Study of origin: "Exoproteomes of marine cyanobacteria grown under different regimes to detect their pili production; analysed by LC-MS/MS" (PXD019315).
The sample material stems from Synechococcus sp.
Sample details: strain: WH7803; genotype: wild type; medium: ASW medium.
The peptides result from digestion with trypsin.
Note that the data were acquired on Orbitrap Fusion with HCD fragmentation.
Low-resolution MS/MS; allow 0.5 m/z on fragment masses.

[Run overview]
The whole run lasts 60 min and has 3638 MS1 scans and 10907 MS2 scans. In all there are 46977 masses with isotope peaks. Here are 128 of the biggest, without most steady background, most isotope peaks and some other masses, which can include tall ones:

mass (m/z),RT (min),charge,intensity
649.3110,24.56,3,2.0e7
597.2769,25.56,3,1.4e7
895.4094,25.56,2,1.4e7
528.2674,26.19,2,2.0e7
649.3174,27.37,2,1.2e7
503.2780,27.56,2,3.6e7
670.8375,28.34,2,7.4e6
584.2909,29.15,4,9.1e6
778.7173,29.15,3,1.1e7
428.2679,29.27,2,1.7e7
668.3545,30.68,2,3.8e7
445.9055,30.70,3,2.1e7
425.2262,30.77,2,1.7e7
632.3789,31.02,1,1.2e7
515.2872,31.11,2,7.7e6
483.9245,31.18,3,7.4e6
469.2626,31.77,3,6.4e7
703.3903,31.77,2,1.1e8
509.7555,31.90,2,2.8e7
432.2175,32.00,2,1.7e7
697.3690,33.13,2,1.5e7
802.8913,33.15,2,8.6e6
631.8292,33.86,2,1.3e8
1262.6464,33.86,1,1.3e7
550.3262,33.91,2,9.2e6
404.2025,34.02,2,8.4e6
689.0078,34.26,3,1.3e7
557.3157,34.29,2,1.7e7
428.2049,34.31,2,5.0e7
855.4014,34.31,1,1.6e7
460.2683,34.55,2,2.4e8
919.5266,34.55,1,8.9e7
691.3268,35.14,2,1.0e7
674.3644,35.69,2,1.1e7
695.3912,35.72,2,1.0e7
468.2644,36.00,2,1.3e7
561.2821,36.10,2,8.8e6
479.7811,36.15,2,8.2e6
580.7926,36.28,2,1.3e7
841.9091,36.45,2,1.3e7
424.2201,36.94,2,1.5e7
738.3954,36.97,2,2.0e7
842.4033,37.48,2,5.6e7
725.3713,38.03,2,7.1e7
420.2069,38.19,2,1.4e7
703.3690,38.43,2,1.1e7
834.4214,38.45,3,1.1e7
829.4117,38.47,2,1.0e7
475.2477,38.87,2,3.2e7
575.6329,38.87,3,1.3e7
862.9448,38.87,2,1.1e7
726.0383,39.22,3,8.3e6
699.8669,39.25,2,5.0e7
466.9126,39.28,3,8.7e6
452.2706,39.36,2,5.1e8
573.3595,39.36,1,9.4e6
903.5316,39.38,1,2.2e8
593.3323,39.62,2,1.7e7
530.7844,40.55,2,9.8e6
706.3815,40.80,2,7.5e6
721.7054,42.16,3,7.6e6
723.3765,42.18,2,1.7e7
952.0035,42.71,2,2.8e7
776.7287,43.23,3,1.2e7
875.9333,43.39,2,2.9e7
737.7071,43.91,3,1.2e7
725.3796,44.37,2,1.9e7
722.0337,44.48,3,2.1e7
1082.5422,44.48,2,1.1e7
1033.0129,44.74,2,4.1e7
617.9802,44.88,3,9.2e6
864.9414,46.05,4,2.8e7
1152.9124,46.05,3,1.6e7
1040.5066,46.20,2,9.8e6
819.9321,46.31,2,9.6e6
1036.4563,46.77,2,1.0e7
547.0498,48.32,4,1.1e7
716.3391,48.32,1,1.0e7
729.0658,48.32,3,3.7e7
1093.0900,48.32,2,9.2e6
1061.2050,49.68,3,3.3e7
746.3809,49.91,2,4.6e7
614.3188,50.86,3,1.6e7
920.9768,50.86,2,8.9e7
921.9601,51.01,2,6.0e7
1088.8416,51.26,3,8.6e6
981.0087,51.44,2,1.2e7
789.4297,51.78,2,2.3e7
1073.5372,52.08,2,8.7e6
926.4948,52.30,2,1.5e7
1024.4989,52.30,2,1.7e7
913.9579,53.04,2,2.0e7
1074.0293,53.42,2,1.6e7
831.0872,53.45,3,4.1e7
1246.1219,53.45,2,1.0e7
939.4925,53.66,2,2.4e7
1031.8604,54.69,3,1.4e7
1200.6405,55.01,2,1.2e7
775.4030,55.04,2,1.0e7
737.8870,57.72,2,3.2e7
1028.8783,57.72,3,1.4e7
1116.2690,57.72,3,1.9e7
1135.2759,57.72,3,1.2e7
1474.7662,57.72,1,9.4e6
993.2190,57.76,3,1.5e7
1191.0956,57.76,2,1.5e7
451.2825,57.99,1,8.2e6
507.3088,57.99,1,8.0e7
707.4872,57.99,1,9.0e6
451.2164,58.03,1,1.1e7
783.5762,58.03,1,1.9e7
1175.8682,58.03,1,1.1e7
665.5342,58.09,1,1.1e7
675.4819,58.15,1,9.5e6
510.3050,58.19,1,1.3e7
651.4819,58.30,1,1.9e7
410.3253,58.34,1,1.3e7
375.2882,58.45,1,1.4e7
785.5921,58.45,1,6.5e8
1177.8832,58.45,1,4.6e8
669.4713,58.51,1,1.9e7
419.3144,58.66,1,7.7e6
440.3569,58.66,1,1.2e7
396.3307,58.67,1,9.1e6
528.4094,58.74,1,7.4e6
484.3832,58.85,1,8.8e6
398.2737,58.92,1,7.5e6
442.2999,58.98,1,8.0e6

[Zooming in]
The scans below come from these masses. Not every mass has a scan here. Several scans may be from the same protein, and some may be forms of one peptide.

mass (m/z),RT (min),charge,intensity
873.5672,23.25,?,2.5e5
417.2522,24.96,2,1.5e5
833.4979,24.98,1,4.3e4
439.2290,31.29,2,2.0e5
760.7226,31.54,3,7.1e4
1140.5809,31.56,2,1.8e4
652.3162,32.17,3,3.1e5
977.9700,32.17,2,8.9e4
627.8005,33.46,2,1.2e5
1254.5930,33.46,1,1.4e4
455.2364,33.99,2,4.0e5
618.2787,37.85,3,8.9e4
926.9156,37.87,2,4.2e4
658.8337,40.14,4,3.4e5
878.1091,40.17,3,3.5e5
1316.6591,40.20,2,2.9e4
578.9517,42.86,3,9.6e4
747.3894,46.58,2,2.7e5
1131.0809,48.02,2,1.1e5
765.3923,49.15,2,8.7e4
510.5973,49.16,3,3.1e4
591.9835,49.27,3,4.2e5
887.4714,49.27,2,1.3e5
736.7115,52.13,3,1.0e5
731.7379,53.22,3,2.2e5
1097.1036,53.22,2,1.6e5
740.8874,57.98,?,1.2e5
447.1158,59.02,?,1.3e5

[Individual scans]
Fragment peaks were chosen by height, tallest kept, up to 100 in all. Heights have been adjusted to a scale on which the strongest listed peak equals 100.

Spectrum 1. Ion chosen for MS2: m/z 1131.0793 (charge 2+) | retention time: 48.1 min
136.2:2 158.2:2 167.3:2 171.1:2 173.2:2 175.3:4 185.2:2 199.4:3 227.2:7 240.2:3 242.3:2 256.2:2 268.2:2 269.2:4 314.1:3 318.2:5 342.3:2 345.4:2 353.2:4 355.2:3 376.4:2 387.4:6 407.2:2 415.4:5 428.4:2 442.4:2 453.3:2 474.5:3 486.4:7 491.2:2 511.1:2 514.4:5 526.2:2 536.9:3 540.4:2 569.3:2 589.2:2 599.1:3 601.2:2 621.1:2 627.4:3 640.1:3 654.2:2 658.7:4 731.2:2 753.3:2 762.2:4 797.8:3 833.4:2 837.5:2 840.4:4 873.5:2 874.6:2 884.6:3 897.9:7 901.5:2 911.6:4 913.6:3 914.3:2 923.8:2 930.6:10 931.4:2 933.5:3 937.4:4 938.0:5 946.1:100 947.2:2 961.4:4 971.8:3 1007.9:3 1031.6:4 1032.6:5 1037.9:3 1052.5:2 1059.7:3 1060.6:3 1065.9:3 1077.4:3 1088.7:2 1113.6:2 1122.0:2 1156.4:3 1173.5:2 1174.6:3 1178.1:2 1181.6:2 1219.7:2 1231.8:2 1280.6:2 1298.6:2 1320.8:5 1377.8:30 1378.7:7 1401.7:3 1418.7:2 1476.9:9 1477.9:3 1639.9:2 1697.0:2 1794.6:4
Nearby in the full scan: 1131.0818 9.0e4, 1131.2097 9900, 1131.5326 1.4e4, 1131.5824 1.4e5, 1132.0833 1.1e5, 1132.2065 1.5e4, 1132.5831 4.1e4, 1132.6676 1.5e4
Ranking:
1. LIGSPPGYVGFNEGGQLTEAVR (near certain, 99%)
Ion assignments:
| m/z | ion |
|---|---|
| 136.2 | immonium Y |
| 175.3 | y1 |
| 199.4 | a2 |
| 227.2 | b2 |
| 345.4 | y3 |
| 474.5 | y4 |
| 873.5 | y8 |
| 884.6 | b9 |
| 930.6 | y9 |
| 931.4 | y9 M+1 |
| 946.1 | y18(2+) |
| 1059.7 | y10 |
| 1088.7 | b11 |
| 1320.8 | y12 |
| 1377.8 | y13 |
| 1378.7 | y13 M+1 |
| 1476.9 | y14 |
| 1477.9 | y14 M+1 |
| 1697.0 | y16 |

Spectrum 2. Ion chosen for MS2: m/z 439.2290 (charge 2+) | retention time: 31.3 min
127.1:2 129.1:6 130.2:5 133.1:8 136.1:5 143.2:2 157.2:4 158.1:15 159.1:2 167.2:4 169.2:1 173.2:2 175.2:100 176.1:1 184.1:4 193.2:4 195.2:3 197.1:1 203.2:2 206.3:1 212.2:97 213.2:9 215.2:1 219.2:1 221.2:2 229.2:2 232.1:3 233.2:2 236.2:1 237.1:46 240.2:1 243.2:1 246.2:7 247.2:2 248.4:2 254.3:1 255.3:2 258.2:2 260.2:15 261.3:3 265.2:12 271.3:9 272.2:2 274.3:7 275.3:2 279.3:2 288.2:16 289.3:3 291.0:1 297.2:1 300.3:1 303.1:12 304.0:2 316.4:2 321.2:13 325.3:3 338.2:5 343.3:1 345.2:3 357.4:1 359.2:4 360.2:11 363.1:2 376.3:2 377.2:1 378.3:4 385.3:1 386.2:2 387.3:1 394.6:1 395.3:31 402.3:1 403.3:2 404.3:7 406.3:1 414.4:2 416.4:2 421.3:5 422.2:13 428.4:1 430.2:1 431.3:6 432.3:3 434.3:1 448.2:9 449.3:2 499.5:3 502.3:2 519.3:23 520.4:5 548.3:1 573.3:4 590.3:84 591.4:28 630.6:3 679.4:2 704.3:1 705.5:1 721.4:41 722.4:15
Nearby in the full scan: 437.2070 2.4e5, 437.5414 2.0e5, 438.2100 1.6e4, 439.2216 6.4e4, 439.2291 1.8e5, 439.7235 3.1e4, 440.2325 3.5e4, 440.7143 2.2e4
Ranking:
1. RMAAC[+57.0215]LR (near certain, 98%)
Ion assignments:
| m/z | ion |
|---|---|
| 129.1 | a1 |
| 157.2 | y1-H2O |
| 158.1 | y1-NH3 |
| 175.2 | y1 |
| 260.2 | a2 |
| 271.3 | y2-NH3 or b2-NH3 |
| 288.2 | b2 or y2 |
| 359.2 | b3 |
| 448.2 | y3 |
| 449.3 | y3 M+1 |
| 502.3 | y4-NH3 |
| 519.3 | y4 |
| 520.4 | y4 M+1 |
| 590.3 | y5 |
| 591.4 | y5 M+1 |
| 721.4 | y6 |
| 722.4 | y6 M+1 |

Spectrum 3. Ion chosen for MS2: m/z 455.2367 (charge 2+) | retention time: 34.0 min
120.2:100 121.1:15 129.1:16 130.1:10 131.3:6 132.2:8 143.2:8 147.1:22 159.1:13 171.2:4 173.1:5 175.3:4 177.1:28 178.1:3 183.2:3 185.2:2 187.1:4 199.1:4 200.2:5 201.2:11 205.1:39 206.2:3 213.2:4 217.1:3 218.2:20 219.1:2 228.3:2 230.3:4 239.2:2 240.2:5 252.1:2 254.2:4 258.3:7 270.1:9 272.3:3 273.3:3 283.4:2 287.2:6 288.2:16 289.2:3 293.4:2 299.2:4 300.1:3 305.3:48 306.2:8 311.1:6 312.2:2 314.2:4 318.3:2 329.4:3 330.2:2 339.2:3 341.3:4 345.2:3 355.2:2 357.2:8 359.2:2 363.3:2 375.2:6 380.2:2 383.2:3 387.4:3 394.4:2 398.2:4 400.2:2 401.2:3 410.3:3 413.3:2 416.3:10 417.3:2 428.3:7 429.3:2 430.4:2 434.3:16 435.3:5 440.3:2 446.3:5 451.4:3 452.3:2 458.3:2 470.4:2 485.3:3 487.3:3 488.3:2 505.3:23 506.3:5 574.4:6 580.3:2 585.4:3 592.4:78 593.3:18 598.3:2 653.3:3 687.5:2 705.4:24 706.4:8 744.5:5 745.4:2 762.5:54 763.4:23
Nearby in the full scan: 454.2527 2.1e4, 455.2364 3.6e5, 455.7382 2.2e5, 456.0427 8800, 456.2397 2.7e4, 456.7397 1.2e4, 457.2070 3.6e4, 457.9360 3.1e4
Ranking:
1. FGLSAESAK (near certain, 99%)
Ion assignments:
| m/z | ion |
|---|---|
| 129.1 | y1-H2O |
| 147.1 | y1 |
| 177.1 | a2 |
| 187.1 | b2-H2O |
| 200.2 | y2-H2O |
| 201.2 | y2-NH3 |
| 205.1 | b2 |
| 218.2 | y2 |
| 287.2 | y3-H2O |
| 288.2 | y3-NH3 |
| 305.3 | y3 |
| 318.3 | b3 |
| 416.3 | y4-H2O |
| 434.3 | y4 |
| 435.3 | y4 M+1 |
| 458.3 | b5-H2O |
| 487.3 | y5-H2O |
| 505.3 | y5 |
| 506.3 | y5 M+1 |
| 574.4 | y6-H2O |
| 592.4 | y6 |
| 593.3 | y6 M+1 |
| 705.4 | y7 |
| 706.4 | y7 M+1 |
| 744.5 | y8-H2O |
| 762.5 | y8 |
| 763.4 | b8 |

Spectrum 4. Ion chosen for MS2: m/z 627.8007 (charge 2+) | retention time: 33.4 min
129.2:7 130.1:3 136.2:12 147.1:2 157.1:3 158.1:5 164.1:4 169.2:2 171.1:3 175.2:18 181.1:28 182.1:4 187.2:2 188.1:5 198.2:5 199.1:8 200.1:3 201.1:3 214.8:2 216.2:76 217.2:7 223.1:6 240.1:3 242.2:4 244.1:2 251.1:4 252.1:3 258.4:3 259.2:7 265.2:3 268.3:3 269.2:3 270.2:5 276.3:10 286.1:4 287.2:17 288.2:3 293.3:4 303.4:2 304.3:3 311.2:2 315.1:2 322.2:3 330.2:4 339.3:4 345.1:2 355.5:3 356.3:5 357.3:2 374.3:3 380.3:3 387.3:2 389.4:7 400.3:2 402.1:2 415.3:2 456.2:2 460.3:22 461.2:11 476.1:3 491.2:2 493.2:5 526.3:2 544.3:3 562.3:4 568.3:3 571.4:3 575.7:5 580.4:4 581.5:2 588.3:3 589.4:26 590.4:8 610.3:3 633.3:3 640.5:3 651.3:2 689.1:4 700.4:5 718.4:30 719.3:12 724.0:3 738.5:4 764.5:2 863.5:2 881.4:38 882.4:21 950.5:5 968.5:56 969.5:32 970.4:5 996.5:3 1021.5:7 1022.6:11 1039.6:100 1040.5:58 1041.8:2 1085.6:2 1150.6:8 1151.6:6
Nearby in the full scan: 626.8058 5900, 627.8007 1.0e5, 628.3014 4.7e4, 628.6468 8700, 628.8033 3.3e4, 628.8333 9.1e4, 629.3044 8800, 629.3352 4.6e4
Ranking:
1. SQASYEEAITR (near certain, 99%)
Ion assignments:
| m/z | ion |
|---|---|
| 136.2 | immonium Y |
| 157.1 | y1-H2O |
| 158.1 | y1-NH3 |
| 175.2 | y1 |
| 188.1 | a2 |
| 198.2 | b2-H2O |
| 199.1 | b2-NH3 |
| 216.2 | b2 |
| 269.2 | b3-H2O |
| 270.2 | b3-NH3 |
| 276.3 | y2 |
| 287.2 | b3 |
| 356.3 | b4-H2O |
| 374.3 | b4 |
| 389.4 | y3 |
| 460.3 | y4 |
| 571.4 | y5-H2O |
| 589.4 | y5 |
| 590.4 | y5 M+1 |
| 700.4 | y6-H2O |
| 718.4 | y6 |
| 719.3 | y6 M+1 |
| 863.5 | y7-H2O |
| 881.4 | y7 |
| 882.4 | y7 M+1 |
| 950.5 | y8-H2O |
| 968.5 | y8 |
| 969.5 | y8 M+1 |
| 1022.6 | y9-NH3 |
| 1039.6 | y9 |
| 1040.5 | y9 M+1 |
| 1150.6 | y10-NH3 |
| 1151.6 | y10-NH3 M+1 |

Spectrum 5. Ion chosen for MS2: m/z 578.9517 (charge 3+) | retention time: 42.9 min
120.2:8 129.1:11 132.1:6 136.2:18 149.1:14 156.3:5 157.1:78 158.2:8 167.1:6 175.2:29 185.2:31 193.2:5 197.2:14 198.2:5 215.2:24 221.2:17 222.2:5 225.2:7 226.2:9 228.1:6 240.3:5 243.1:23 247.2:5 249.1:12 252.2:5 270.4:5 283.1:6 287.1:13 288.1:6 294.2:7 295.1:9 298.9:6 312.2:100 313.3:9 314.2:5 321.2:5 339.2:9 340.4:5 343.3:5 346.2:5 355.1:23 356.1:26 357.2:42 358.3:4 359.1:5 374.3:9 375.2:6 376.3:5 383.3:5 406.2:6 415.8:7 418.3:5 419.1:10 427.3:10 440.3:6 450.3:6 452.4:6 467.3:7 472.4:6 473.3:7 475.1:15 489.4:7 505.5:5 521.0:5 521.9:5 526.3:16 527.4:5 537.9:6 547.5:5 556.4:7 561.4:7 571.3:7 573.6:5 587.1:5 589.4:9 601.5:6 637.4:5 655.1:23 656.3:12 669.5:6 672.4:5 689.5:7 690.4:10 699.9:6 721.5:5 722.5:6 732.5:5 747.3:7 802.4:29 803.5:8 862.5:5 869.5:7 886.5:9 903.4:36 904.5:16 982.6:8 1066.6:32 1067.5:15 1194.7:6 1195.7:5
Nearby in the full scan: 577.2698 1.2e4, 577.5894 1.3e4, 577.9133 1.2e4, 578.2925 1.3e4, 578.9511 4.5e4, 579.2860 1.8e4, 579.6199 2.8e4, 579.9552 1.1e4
Ranking:
1. ALELNQYTFEVDHR (near certain, 99%)
Ion assignments:
| m/z | ion |
|---|---|
| 120.2 | immonium F |
| 136.2 | immonium Y |
| 157.1 | a2 or y1-H2O |
| 167.1 | b2-H2O |
| 175.2 | y1 |
| 185.2 | b2 |
| 294.2 | y2-H2O |
| 312.2 | y2 |
| 427.3 | y3 or b4 |
| 452.4 | y7(2+) |
| 467.3 | b8(2+) |
| 526.3 | y4 |
| 527.4 | y4 M+1 |
| 655.1 | y10(2+) or b11(2+) |
| 669.5 | b6 |
| 802.4 | y6 |
| 803.5 | y6 M+1 |
| 886.5 | y7-NH3 |
| 903.4 | y7 |
| 904.5 | y7 M+1 |
| 1066.6 | y8 |
| 1067.5 | y8 M+1 |
| 1194.7 | y9 |
| 1195.7 | y9 M+1 |

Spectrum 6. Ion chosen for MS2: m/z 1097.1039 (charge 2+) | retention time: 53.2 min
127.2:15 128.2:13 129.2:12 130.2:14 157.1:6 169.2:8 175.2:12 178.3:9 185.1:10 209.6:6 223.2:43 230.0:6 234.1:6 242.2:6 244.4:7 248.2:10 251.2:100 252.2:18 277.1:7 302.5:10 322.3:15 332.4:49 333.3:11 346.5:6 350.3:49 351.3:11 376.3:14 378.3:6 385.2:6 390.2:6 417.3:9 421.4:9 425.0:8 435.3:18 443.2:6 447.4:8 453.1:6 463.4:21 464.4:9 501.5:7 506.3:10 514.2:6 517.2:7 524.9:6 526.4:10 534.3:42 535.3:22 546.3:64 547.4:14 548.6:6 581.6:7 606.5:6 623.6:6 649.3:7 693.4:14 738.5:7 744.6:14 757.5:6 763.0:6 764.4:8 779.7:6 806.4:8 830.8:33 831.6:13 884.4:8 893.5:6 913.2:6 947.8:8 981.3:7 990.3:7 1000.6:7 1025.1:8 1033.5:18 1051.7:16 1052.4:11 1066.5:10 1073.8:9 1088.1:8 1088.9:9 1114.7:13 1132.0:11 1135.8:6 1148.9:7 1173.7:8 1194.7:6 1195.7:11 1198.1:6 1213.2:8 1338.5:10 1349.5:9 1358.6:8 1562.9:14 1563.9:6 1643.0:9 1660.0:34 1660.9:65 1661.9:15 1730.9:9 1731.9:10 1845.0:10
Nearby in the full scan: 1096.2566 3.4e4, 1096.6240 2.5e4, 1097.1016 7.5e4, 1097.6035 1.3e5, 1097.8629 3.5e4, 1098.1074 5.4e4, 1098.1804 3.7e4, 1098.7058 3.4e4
Ranking:
1. HLVIAPPFTAISTLADVGAGSR (very likely, 90%)
Ion assignments:
| m/z | ion |
|---|---|
| 157.1 | y1-H2O |
| 175.2 | y1 |
| 223.2 | a2 |
| 251.2 | b2 |
| 322.3 | a3 |
| 332.4 | b3-H2O |
| 350.3 | b3 |
| 351.3 | b3 M+1 |
| 390.2 | y4 |
| 435.3 | a4 |
| 447.4 | y5 |
| 463.4 | b4 |
| 506.3 | a5 |
| 534.3 | b5 |
| 546.3 | y6 |
| 547.4 | y6 M+1 |
| 830.8 | y17(2+) |
| 1033.5 | y11 |
| 1088.1 | precursor-H2O(2+) |
| 1562.9 | y16 |
| 1563.9 | y16 M+1 |
| 1660.0 | y17 |
| 1730.9 | y18 |
| 1731.9 | y18 M+1 |

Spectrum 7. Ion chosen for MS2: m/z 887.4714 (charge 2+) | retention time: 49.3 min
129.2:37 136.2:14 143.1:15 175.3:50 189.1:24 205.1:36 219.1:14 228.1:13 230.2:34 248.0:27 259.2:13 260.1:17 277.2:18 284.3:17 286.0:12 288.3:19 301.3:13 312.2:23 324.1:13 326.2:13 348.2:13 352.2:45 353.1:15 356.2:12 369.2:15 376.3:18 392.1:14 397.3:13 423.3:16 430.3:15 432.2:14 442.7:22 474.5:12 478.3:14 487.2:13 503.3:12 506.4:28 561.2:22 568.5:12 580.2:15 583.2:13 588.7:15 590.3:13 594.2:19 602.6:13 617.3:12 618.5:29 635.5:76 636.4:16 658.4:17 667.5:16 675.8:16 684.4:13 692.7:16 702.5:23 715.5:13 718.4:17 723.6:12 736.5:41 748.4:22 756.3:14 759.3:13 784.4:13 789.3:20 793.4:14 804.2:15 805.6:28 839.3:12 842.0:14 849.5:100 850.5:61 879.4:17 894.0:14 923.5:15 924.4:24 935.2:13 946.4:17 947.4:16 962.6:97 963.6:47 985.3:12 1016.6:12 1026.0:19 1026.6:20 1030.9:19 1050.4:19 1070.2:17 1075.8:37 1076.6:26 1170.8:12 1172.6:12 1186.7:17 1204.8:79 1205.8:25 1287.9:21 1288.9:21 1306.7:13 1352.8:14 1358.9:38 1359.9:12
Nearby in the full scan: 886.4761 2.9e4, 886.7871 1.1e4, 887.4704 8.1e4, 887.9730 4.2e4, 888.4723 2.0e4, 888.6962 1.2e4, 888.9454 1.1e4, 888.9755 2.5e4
Ranking:
1. M[+15.9949]GFAM[+15.9949]ELILTPIIHR (near certain, 99%)
Ion assignments:
| m/z | ion |
|---|---|
| 175.3 | y1 |
| 205.1 | b2 |
| 312.2 | y2 |
| 324.1 | a3 |
| 352.2 | b3 |
| 353.1 | b3 M+1 |
| 423.3 | b4 |
| 635.5 | y5 |
| 636.4 | y5 M+1 |
| 718.4 | y6-H2O |
| 736.5 | y6 |
| 849.5 | y7 |
| 850.5 | y7 M+1 |
| 962.6 | y8 |
| 963.6 | y8 M+1 |
| 1075.8 | y9 |
| 1076.6 | y9 M+1 |
| 1186.7 | y10-H2O |
| 1204.8 | y10 |
| 1205.8 | y10 M+1 |

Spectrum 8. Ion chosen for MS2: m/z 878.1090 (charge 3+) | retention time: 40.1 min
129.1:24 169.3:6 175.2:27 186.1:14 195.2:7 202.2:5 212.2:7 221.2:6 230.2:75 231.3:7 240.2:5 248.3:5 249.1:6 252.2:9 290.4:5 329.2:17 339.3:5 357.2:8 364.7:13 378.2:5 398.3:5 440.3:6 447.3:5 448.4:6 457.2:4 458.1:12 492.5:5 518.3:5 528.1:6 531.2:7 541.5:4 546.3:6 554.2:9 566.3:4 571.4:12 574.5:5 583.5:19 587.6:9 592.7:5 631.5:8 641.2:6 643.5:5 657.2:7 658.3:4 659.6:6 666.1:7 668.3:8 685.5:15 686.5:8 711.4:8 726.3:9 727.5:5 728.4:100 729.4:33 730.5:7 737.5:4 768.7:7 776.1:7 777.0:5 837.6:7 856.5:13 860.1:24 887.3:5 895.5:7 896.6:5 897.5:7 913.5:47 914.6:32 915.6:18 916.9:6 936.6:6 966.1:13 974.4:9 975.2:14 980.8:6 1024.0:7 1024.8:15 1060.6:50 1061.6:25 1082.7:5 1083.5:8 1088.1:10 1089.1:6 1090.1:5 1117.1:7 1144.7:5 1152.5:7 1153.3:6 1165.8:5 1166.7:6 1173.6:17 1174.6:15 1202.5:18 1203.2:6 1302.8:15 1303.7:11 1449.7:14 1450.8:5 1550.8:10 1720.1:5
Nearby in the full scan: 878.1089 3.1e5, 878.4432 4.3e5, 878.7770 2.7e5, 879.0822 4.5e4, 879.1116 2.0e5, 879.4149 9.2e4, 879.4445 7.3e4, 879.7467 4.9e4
Ranking:
1. TQVEKVDNPATFELFGKPGHFDR (near certain, 99%)
Ion assignments:
| m/z | ion |
|---|---|
| 175.2 | y1 |
| 202.2 | a2 |
| 212.2 | b2-H2O |
| 230.2 | b2 |
| 329.2 | b3 |
| 364.7 | y6(2+) |
| 440.3 | b4-H2O |
| 458.1 | b8(2+) or b4 |
| 574.5 | y4 |
| 583.5 | b11-H2O(2+) |
| 587.6 | y10(2+) |
| 666.1 | b12(2+) |
| 668.3 | b18(3+) or b6-NH3 |
| 685.5 | b6 |
| 686.5 | b6 M+1 |
| 711.4 | y6-NH3 |
| 728.4 | y6 |
| 729.4 | y6 M+1 |
| 856.5 | y7 |
| 860.1 | y15(2+) |
| 895.5 | y8-H2O |
| 897.5 | b8-NH3 |
| 913.5 | y8 |
| 974.4 | y17(2+) |
| 1024.0 | y18(2+) |
| 1060.6 | y9 |
| 1061.6 | y9 M+1 |
| 1082.7 | b10 |
| 1088.1 | y19(2+) |
| 1173.6 | y10 |
| 1174.6 | y10 M+1 |
| 1202.5 | y21(2+) |
| 1302.8 | y11 |
| 1303.7 | y11 M+1 |
| 1449.7 | y12 |
| 1450.8 | y12 M+1 |
| 1550.8 | y13 |

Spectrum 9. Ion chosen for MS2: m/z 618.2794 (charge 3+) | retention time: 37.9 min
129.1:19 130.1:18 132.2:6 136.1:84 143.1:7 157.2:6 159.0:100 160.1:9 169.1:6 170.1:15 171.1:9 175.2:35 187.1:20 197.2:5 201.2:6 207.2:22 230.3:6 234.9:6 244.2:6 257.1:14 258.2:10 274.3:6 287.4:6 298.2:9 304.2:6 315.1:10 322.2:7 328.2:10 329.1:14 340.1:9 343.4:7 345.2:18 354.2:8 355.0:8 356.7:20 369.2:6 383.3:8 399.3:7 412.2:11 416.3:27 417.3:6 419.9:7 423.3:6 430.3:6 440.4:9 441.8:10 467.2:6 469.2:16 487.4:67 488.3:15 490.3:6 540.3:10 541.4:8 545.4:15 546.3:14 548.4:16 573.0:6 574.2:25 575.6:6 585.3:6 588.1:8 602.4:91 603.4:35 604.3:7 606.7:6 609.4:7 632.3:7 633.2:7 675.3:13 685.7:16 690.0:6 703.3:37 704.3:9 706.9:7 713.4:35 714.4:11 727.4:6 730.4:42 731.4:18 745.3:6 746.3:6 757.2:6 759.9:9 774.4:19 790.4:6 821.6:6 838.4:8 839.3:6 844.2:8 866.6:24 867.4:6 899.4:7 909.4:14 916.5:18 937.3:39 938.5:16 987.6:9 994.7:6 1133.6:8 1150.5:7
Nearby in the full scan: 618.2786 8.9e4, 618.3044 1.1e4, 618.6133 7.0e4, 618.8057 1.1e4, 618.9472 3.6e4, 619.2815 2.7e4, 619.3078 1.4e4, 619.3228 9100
Ranking:
1. YADSHEYAWQDAAAVR (near certain, 99%)
Ion assignments:
| m/z | ion |
|---|---|
| 136.1 | immonium Y |
| 159.0 | immonium W |
| 175.2 | y1 |
| 207.2 | a2 |
| 244.2 | y5(2+) |
| 274.3 | y2 |
| 322.2 | a3 |
| 328.2 | y3-NH3 |
| 345.2 | y3 |
| 416.3 | y4 |
| 417.3 | y4 M+1 |
| 469.2 | b8(2+) |
| 487.4 | y5 |
| 488.3 | y5 M+1 |
| 540.3 | y14(3+) |
| 574.2 | b5 |
| 585.3 | y6-NH3 |
| 602.4 | y6 |
| 603.4 | y6 M+1 |
| 703.3 | b6 |
| 704.3 | b6 M+1 |
| 730.4 | y7 |
| 731.4 | y7 M+1 |
| 790.4 | b14(2+) |
| 916.5 | y8 |
| 937.3 | b8 |
| 938.5 | b8 M+1 |
| 987.6 | y9 |
| 1150.5 | y10 |

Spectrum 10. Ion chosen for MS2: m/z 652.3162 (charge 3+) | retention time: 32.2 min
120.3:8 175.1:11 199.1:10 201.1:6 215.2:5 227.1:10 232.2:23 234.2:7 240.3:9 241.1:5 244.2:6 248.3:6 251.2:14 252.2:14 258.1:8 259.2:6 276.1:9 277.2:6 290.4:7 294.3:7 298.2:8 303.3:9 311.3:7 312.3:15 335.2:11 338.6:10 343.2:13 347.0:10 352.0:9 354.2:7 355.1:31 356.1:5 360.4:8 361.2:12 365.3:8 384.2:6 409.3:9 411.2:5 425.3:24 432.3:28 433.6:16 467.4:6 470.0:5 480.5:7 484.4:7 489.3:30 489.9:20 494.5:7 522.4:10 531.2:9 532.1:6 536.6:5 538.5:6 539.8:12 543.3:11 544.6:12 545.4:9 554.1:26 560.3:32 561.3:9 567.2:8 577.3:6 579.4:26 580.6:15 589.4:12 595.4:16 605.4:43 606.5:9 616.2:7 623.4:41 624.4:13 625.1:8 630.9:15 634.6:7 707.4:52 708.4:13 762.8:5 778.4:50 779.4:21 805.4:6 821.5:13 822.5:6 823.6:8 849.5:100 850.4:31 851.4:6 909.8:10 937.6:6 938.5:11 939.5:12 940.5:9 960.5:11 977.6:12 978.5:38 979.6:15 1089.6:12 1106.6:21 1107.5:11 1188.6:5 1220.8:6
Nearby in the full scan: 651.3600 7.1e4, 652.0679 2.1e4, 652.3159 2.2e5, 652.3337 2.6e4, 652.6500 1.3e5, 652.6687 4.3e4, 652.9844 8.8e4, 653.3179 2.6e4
Ranking:
1. HRDLTPEQEAAFQAEGR (near certain, 99%)
Ion assignments:
| m/z | ion |
|---|---|
| 120.3 | immonium F |
| 175.1 | y1 |
| 215.2 | y2-NH3 |
| 232.2 | y2 |
| 276.1 | b2-H2O |
| 294.3 | b2 |
| 312.3 | b5(2+) |
| 343.2 | y3-H2O |
| 361.2 | y3 |
| 409.3 | b3 |
| 425.3 | y8(2+) or b7(2+) |
| 432.3 | y4 |
| 489.3 | b8(2+) |
| 489.9 | y9(2+) |
| 522.4 | b4 |
| 543.3 | y5-NH3 |
| 554.1 | y10(2+) or b9(2+) |
| 560.3 | y5 |
| 561.3 | y5 M+1 |
| 589.4 | b10(2+) |
| 595.4 | a5 |
| 605.4 | b5-H2O |
| 606.5 | b5-H2O M+1 |
| 623.4 | b5 |
| 624.4 | b5 M+1 |
| 707.4 | y6 |
| 708.4 | y6 M+1 |
| 778.4 | y7 |
| 779.4 | y7 M+1 |
| 821.5 | a7 |
| 849.5 | y8 or b7 |
| 909.8 | y16(2+) |
| 960.5 | y9-H2O or b8-NH3 |
| 977.6 | b8 |
| 978.5 | y9 |
| 979.6 | y9 M+1 |
| 1089.6 | y10-NH3 or b9-NH3 |
| 1106.6 | y10 or b9 |

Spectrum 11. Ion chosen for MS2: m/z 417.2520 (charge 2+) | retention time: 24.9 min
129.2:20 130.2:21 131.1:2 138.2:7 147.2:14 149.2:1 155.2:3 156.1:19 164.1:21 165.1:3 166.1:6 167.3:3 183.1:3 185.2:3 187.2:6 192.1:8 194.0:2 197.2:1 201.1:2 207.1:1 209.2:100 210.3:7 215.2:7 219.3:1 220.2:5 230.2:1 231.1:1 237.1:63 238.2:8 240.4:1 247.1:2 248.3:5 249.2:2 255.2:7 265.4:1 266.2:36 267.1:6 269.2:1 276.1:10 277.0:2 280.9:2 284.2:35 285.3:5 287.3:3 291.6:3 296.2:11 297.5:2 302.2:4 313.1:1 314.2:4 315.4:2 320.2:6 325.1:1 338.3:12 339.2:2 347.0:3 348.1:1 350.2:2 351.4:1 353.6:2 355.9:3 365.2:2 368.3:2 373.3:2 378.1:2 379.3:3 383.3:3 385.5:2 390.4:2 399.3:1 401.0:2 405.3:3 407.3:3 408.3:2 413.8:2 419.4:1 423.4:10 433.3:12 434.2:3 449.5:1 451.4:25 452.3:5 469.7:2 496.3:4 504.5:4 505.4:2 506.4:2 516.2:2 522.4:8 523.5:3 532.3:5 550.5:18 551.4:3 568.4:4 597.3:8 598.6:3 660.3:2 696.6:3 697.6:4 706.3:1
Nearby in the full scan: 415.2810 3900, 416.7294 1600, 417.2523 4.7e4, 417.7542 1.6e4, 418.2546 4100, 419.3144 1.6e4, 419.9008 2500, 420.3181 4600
Ranking:
1. HVTLVHK (near certain, 98%)
Ion assignments:
| m/z | ion |
|---|---|
| 129.2 | y1-H2O |
| 130.2 | y1-NH3 |
| 147.2 | y1 |
| 209.2 | a2 |
| 237.1 | b2 |
| 266.2 | y2-H2O |
| 284.2 | y2 |
| 320.2 | b3-H2O |
| 338.3 | b3 |
| 383.3 | y3 |
| 423.4 | a4 |
| 433.3 | b4-H2O |
| 434.2 | b4-H2O M+1 |
| 451.4 | b4 |
| 452.3 | b4 M+1 |
| 496.3 | y4 |
| 532.3 | b5-H2O |
| 550.5 | b5 |
| 551.4 | b5 M+1 |
| 696.6 | y6 |

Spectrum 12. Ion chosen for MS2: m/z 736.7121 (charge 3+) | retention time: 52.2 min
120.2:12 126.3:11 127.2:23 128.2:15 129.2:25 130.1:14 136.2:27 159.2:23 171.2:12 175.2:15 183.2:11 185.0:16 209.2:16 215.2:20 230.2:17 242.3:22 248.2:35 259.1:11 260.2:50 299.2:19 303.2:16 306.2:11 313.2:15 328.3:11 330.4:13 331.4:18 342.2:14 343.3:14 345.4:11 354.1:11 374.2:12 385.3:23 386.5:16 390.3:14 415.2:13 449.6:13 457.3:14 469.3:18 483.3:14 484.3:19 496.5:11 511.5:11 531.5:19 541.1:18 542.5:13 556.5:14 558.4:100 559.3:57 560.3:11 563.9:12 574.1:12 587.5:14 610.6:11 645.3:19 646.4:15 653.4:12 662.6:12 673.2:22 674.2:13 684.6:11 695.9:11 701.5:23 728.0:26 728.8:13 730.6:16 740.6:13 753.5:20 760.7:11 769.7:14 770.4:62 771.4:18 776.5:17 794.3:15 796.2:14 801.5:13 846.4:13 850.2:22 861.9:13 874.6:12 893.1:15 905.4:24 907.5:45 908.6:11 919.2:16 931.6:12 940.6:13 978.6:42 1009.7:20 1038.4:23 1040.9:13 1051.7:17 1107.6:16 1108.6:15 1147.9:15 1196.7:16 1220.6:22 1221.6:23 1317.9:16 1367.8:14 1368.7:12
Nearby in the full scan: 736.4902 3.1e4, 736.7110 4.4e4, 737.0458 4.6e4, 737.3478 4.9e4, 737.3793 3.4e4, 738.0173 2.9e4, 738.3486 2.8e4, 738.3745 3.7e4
Ranking:
1. AGMAVGLAGLFLEAHPDPSQAR (near certain, 99%)
Ion assignments:
| m/z | ion |
|---|---|
| 120.2 | immonium F |
| 129.2 | b2 |
| 175.2 | y1 |
| 260.2 | b3 |
| 313.2 | b4-H2O |
| 374.2 | y3 |
| 469.3 | b6-H2O |
| 558.4 | y5 |
| 653.4 | b8-H2O |
| 673.2 | y6 |
| 684.6 | y12(2+) |
| 769.7 | y14(2+) |
| 770.4 | y7 |
| 771.4 | y7 M+1 |
| 874.6 | b18(2+) |
| 907.5 | y8 |
| 908.6 | y8 M+1 |
| 978.6 | y9 |
| 1040.9 | y20(2+) |
| 1107.6 | y10 |
| 1220.6 | y11 |
| 1367.8 | y12 |
| 1368.7 | y12 M+1 |

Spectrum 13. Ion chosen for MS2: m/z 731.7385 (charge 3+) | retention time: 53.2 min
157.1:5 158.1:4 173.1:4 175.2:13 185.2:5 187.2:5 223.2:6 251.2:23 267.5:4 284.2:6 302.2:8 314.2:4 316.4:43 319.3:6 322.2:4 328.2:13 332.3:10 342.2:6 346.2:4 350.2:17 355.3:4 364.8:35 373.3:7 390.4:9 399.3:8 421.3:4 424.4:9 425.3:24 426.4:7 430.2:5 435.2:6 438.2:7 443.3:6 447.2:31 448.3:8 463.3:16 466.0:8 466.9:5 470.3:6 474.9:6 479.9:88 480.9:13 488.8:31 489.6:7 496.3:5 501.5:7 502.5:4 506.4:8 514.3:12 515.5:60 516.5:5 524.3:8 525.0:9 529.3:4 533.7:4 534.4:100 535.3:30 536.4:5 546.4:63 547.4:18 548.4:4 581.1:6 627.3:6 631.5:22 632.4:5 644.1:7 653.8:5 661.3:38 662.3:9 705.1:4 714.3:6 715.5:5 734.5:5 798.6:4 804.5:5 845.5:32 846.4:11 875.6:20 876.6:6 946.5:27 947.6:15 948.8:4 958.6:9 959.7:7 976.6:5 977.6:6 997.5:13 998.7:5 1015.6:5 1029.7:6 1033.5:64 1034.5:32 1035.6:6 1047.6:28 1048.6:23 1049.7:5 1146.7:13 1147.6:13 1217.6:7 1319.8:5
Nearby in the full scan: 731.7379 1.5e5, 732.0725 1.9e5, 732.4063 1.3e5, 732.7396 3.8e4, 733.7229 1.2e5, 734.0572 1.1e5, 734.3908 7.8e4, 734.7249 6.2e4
Same neutral mass as scan 6, at another charge and at about the same time. The peaks in common include scan 6's b2, b3, b4, b5, y1, y5, y6 and y11.
Ranking:
1. HLVIAPPFTAISTLADVGAGSR (near certain, 99%)
Ion assignments:
| m/z | ion |
|---|---|
| 157.1 | y1-H2O |
| 175.2 | y1 |
| 223.2 | a2 |
| 251.2 | b2 |
| 302.2 | y3-NH3 |
| 316.4 | b6(2+) |
| 319.3 | y3 |
| 322.2 | a3 |
| 350.2 | b3 |
| 364.8 | b7(2+) |
| 430.2 | y5-NH3 |
| 447.2 | y5 |
| 448.3 | y5 M+1 |
| 463.3 | b4 |
| 488.8 | b9(2+) |
| 506.4 | a5 |
| 524.3 | b10(2+) |
| 529.3 | y6-NH3 |
| 534.4 | b5 |
| 535.3 | b5 M+1 |
| 546.4 | y6 |
| 547.4 | y6 M+1 |
| 631.5 | b6 |
| 632.4 | b6 M+1 |
| 661.3 | y7 |
| 662.3 | y7 M+1 |
| 714.3 | y8-H2O |
| 845.5 | y9 |
| 846.4 | y9 M+1 |
| 875.6 | b8 |
| 876.6 | b8 M+1 |
| 946.5 | y10 |
| 947.6 | y10 M+1 |
| 958.6 | b9-H2O |
| 959.7 | b9-H2O M+1 |
| 976.6 | b9 |
| 1029.7 | b10-H2O |
| 1033.5 | y11 |
| 1034.5 | y11 M+1 |
| 1047.6 | b10 |
| 1048.6 | b10 M+1 |
| 1146.7 | y12 |
| 1217.6 | y13 |

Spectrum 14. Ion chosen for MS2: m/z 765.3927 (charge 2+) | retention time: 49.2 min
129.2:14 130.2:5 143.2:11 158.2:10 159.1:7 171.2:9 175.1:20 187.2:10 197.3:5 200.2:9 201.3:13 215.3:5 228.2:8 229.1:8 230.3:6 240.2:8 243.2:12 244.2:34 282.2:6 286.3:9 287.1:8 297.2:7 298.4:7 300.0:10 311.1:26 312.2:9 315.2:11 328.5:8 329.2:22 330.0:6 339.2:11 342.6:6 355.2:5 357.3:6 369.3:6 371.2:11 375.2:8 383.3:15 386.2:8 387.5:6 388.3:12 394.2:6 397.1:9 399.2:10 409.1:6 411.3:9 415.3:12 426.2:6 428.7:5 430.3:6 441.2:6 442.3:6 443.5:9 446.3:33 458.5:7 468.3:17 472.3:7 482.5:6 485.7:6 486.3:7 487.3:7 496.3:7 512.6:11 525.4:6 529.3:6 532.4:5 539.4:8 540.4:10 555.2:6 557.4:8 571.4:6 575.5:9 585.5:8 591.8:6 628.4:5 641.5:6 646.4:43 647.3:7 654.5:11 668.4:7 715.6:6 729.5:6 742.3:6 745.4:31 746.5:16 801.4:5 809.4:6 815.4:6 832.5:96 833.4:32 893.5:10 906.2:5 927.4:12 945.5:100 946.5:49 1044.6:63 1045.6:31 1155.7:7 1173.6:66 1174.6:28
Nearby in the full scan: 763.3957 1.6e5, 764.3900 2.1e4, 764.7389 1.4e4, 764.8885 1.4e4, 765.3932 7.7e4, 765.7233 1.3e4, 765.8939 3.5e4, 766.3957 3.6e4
Ranking:
1. ADGLEVLSVAEAAER (near certain, 99%)
Ion assignments:
| m/z | ion |
|---|---|
| 175.1 | y1 |
| 187.2 | b2 |
| 244.2 | b3 |
| 286.3 | y2-H2O |
| 329.2 | a4 |
| 339.2 | b4-H2O |
| 375.2 | y3 |
| 446.3 | y4 |
| 468.3 | b5-H2O |
| 486.3 | b5 |
| 628.4 | y6-H2O |
| 646.4 | y6 |
| 647.3 | y6 M+1 |
| 745.4 | y7 |
| 746.5 | y7 M+1 |
| 815.4 | y8-NH3 |
| 832.5 | y8 |
| 833.4 | y8 M+1 |
| 945.5 | y9 |
| 946.5 | y9 M+1 |
| 1044.6 | y10 |
| 1045.6 | y10 M+1 |
| 1173.6 | y11 |
| 1174.6 | y11 M+1 |

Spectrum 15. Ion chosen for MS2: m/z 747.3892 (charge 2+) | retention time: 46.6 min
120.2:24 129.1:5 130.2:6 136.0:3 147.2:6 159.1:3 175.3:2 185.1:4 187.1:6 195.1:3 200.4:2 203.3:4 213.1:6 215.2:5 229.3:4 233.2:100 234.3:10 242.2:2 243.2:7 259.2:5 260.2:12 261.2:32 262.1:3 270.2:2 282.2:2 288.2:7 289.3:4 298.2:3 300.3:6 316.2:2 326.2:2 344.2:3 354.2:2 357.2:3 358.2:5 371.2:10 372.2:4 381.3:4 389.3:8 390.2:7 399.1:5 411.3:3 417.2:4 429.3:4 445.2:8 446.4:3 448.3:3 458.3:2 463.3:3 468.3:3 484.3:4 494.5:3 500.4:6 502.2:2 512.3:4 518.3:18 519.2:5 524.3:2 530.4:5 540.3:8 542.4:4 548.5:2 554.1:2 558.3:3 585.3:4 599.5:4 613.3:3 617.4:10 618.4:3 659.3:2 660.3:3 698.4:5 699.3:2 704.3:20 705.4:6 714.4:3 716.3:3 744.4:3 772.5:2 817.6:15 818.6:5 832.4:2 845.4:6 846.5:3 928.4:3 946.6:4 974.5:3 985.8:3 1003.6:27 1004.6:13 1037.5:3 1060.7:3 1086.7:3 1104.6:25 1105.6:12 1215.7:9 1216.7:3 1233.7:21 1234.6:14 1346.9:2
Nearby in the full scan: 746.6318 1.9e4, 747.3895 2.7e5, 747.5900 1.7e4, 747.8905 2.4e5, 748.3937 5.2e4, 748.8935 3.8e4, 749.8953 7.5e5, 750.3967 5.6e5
Ranking:
1. FLETGELSVEELK (near certain, 99%)
Ion assignments:
| m/z | ion |
|---|---|
| 129.1 | y1-H2O |
| 130.2 | y1-NH3 |
| 147.2 | y1 |
| 233.2 | a2 |
| 242.2 | y2-H2O |
| 260.2 | y2 |
| 261.2 | b2 |
| 371.2 | y3-H2O |
| 389.3 | y3 |
| 390.2 | b3 |
| 463.3 | a4 |
| 500.4 | y4-H2O |
| 518.3 | y4 |
| 519.2 | y4 M+1 |
| 530.4 | b5-H2O |
| 617.4 | y5 |
| 618.4 | y5 M+1 |
| 659.3 | b6-H2O |
| 704.3 | y6 |
| 705.4 | y6 M+1 |
| 772.5 | b7-H2O |
| 817.6 | y7 |
| 818.6 | y7 M+1 |
| 946.6 | y8 |
| 1003.6 | y9 |
| 1004.6 | y9 M+1 |
| 1086.7 | y10-H2O |
| 1104.6 | y10 |
| 1233.7 | y11 |

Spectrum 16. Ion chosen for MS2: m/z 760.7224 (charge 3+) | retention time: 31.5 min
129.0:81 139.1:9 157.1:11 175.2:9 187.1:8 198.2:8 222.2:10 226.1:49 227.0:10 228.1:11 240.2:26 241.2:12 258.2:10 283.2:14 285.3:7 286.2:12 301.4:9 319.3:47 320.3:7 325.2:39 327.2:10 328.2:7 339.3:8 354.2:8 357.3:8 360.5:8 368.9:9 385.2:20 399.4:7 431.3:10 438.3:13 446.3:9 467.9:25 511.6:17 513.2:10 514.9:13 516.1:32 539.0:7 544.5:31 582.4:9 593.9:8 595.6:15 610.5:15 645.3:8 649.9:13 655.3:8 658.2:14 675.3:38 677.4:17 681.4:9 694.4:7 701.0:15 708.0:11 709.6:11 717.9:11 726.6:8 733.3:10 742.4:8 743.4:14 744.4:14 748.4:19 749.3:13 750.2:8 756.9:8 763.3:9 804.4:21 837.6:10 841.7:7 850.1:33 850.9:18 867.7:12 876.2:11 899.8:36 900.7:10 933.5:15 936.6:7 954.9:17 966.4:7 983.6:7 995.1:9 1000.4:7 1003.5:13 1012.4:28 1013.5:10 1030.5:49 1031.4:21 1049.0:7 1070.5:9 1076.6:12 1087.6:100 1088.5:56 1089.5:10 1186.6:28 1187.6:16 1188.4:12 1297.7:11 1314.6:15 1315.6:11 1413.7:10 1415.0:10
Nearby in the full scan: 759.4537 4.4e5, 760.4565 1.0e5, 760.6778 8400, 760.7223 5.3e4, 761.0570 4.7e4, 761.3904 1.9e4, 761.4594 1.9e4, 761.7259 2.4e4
Ranking:
1. EKPQVGEVVQVGPGKANEDGSR (near certain, 98%)
Ion assignments:
| m/z | ion |
|---|---|
| 157.1 | y1-H2O |
| 175.2 | y1 |
| 240.2 | b2-H2O |
| 258.2 | b2 |
| 319.3 | y3 |
| 327.2 | a3 |
| 339.3 | y6(2+) |
| 516.1 | y10(2+) |
| 544.5 | y11(2+) |
| 582.4 | b5 |
| 593.9 | y12(2+) |
| 658.2 | y13(2+) |
| 675.3 | y20(3+) |
| 677.4 | y6 |
| 748.4 | y7 |
| 756.9 | y15(2+) |
| 850.1 | y17(2+) |
| 899.8 | y18(2+) |
| 933.5 | y9 |
| 966.4 | b9 |
| 1012.4 | y20(2+) |
| 1030.5 | y10 |
| 1031.4 | y10 M+1 |
| 1070.5 | y11-NH3 |
| 1076.6 | y21(2+) or b10-H2O |
| 1087.6 | y11 |
| 1088.5 | y11 M+1 |
| 1186.6 | y12 |
| 1187.6 | y12 M+1 |
| 1297.7 | y13-NH3 |
| 1314.6 | y13 |
| 1315.6 | y13 M+1 |
| 1413.7 | y14 |

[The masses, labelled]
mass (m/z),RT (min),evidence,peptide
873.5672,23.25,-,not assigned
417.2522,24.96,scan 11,HVTLVHK
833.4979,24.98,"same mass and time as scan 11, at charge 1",HVTLVHK
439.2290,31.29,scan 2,RMAAC[+57.0215]LR
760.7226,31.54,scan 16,EKPQVGEVVQVGPGKANEDGSR
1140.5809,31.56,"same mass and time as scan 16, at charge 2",EKPQVGEVVQVGPGKANEDGSR
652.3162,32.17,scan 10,HRDLTPEQEAAFQAEGR
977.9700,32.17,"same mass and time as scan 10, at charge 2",HRDLTPEQEAAFQAEGR
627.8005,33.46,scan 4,SQASYEEAITR
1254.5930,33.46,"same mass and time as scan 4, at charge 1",SQASYEEAITR
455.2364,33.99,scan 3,FGLSAESAK
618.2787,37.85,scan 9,YADSHEYAWQDAAAVR
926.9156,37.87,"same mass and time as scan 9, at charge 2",YADSHEYAWQDAAAVR
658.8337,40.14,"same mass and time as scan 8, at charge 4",TQVEKVDNPATFELFGKPGHFDR
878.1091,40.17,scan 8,TQVEKVDNPATFELFGKPGHFDR
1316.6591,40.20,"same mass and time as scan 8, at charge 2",TQVEKVDNPATFELFGKPGHFDR
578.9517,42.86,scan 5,ALELNQYTFEVDHR
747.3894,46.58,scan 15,FLETGELSVEELK
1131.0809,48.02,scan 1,LIGSPPGYVGFNEGGQLTEAVR
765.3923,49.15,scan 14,ADGLEVLSVAEAAER
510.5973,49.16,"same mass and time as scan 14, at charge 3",ADGLEVLSVAEAAER
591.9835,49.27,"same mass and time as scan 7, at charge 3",M[+15.9949]GFAM[+15.9949]ELILTPIIHR
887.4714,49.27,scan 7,M[+15.9949]GFAM[+15.9949]ELILTPIIHR
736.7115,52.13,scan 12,AGMAVGLAGLFLEAHPDPSQAR
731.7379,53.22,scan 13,HLVIAPPFTAISTLADVGAGSR
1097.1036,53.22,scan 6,HLVIAPPFTAISTLADVGAGSR
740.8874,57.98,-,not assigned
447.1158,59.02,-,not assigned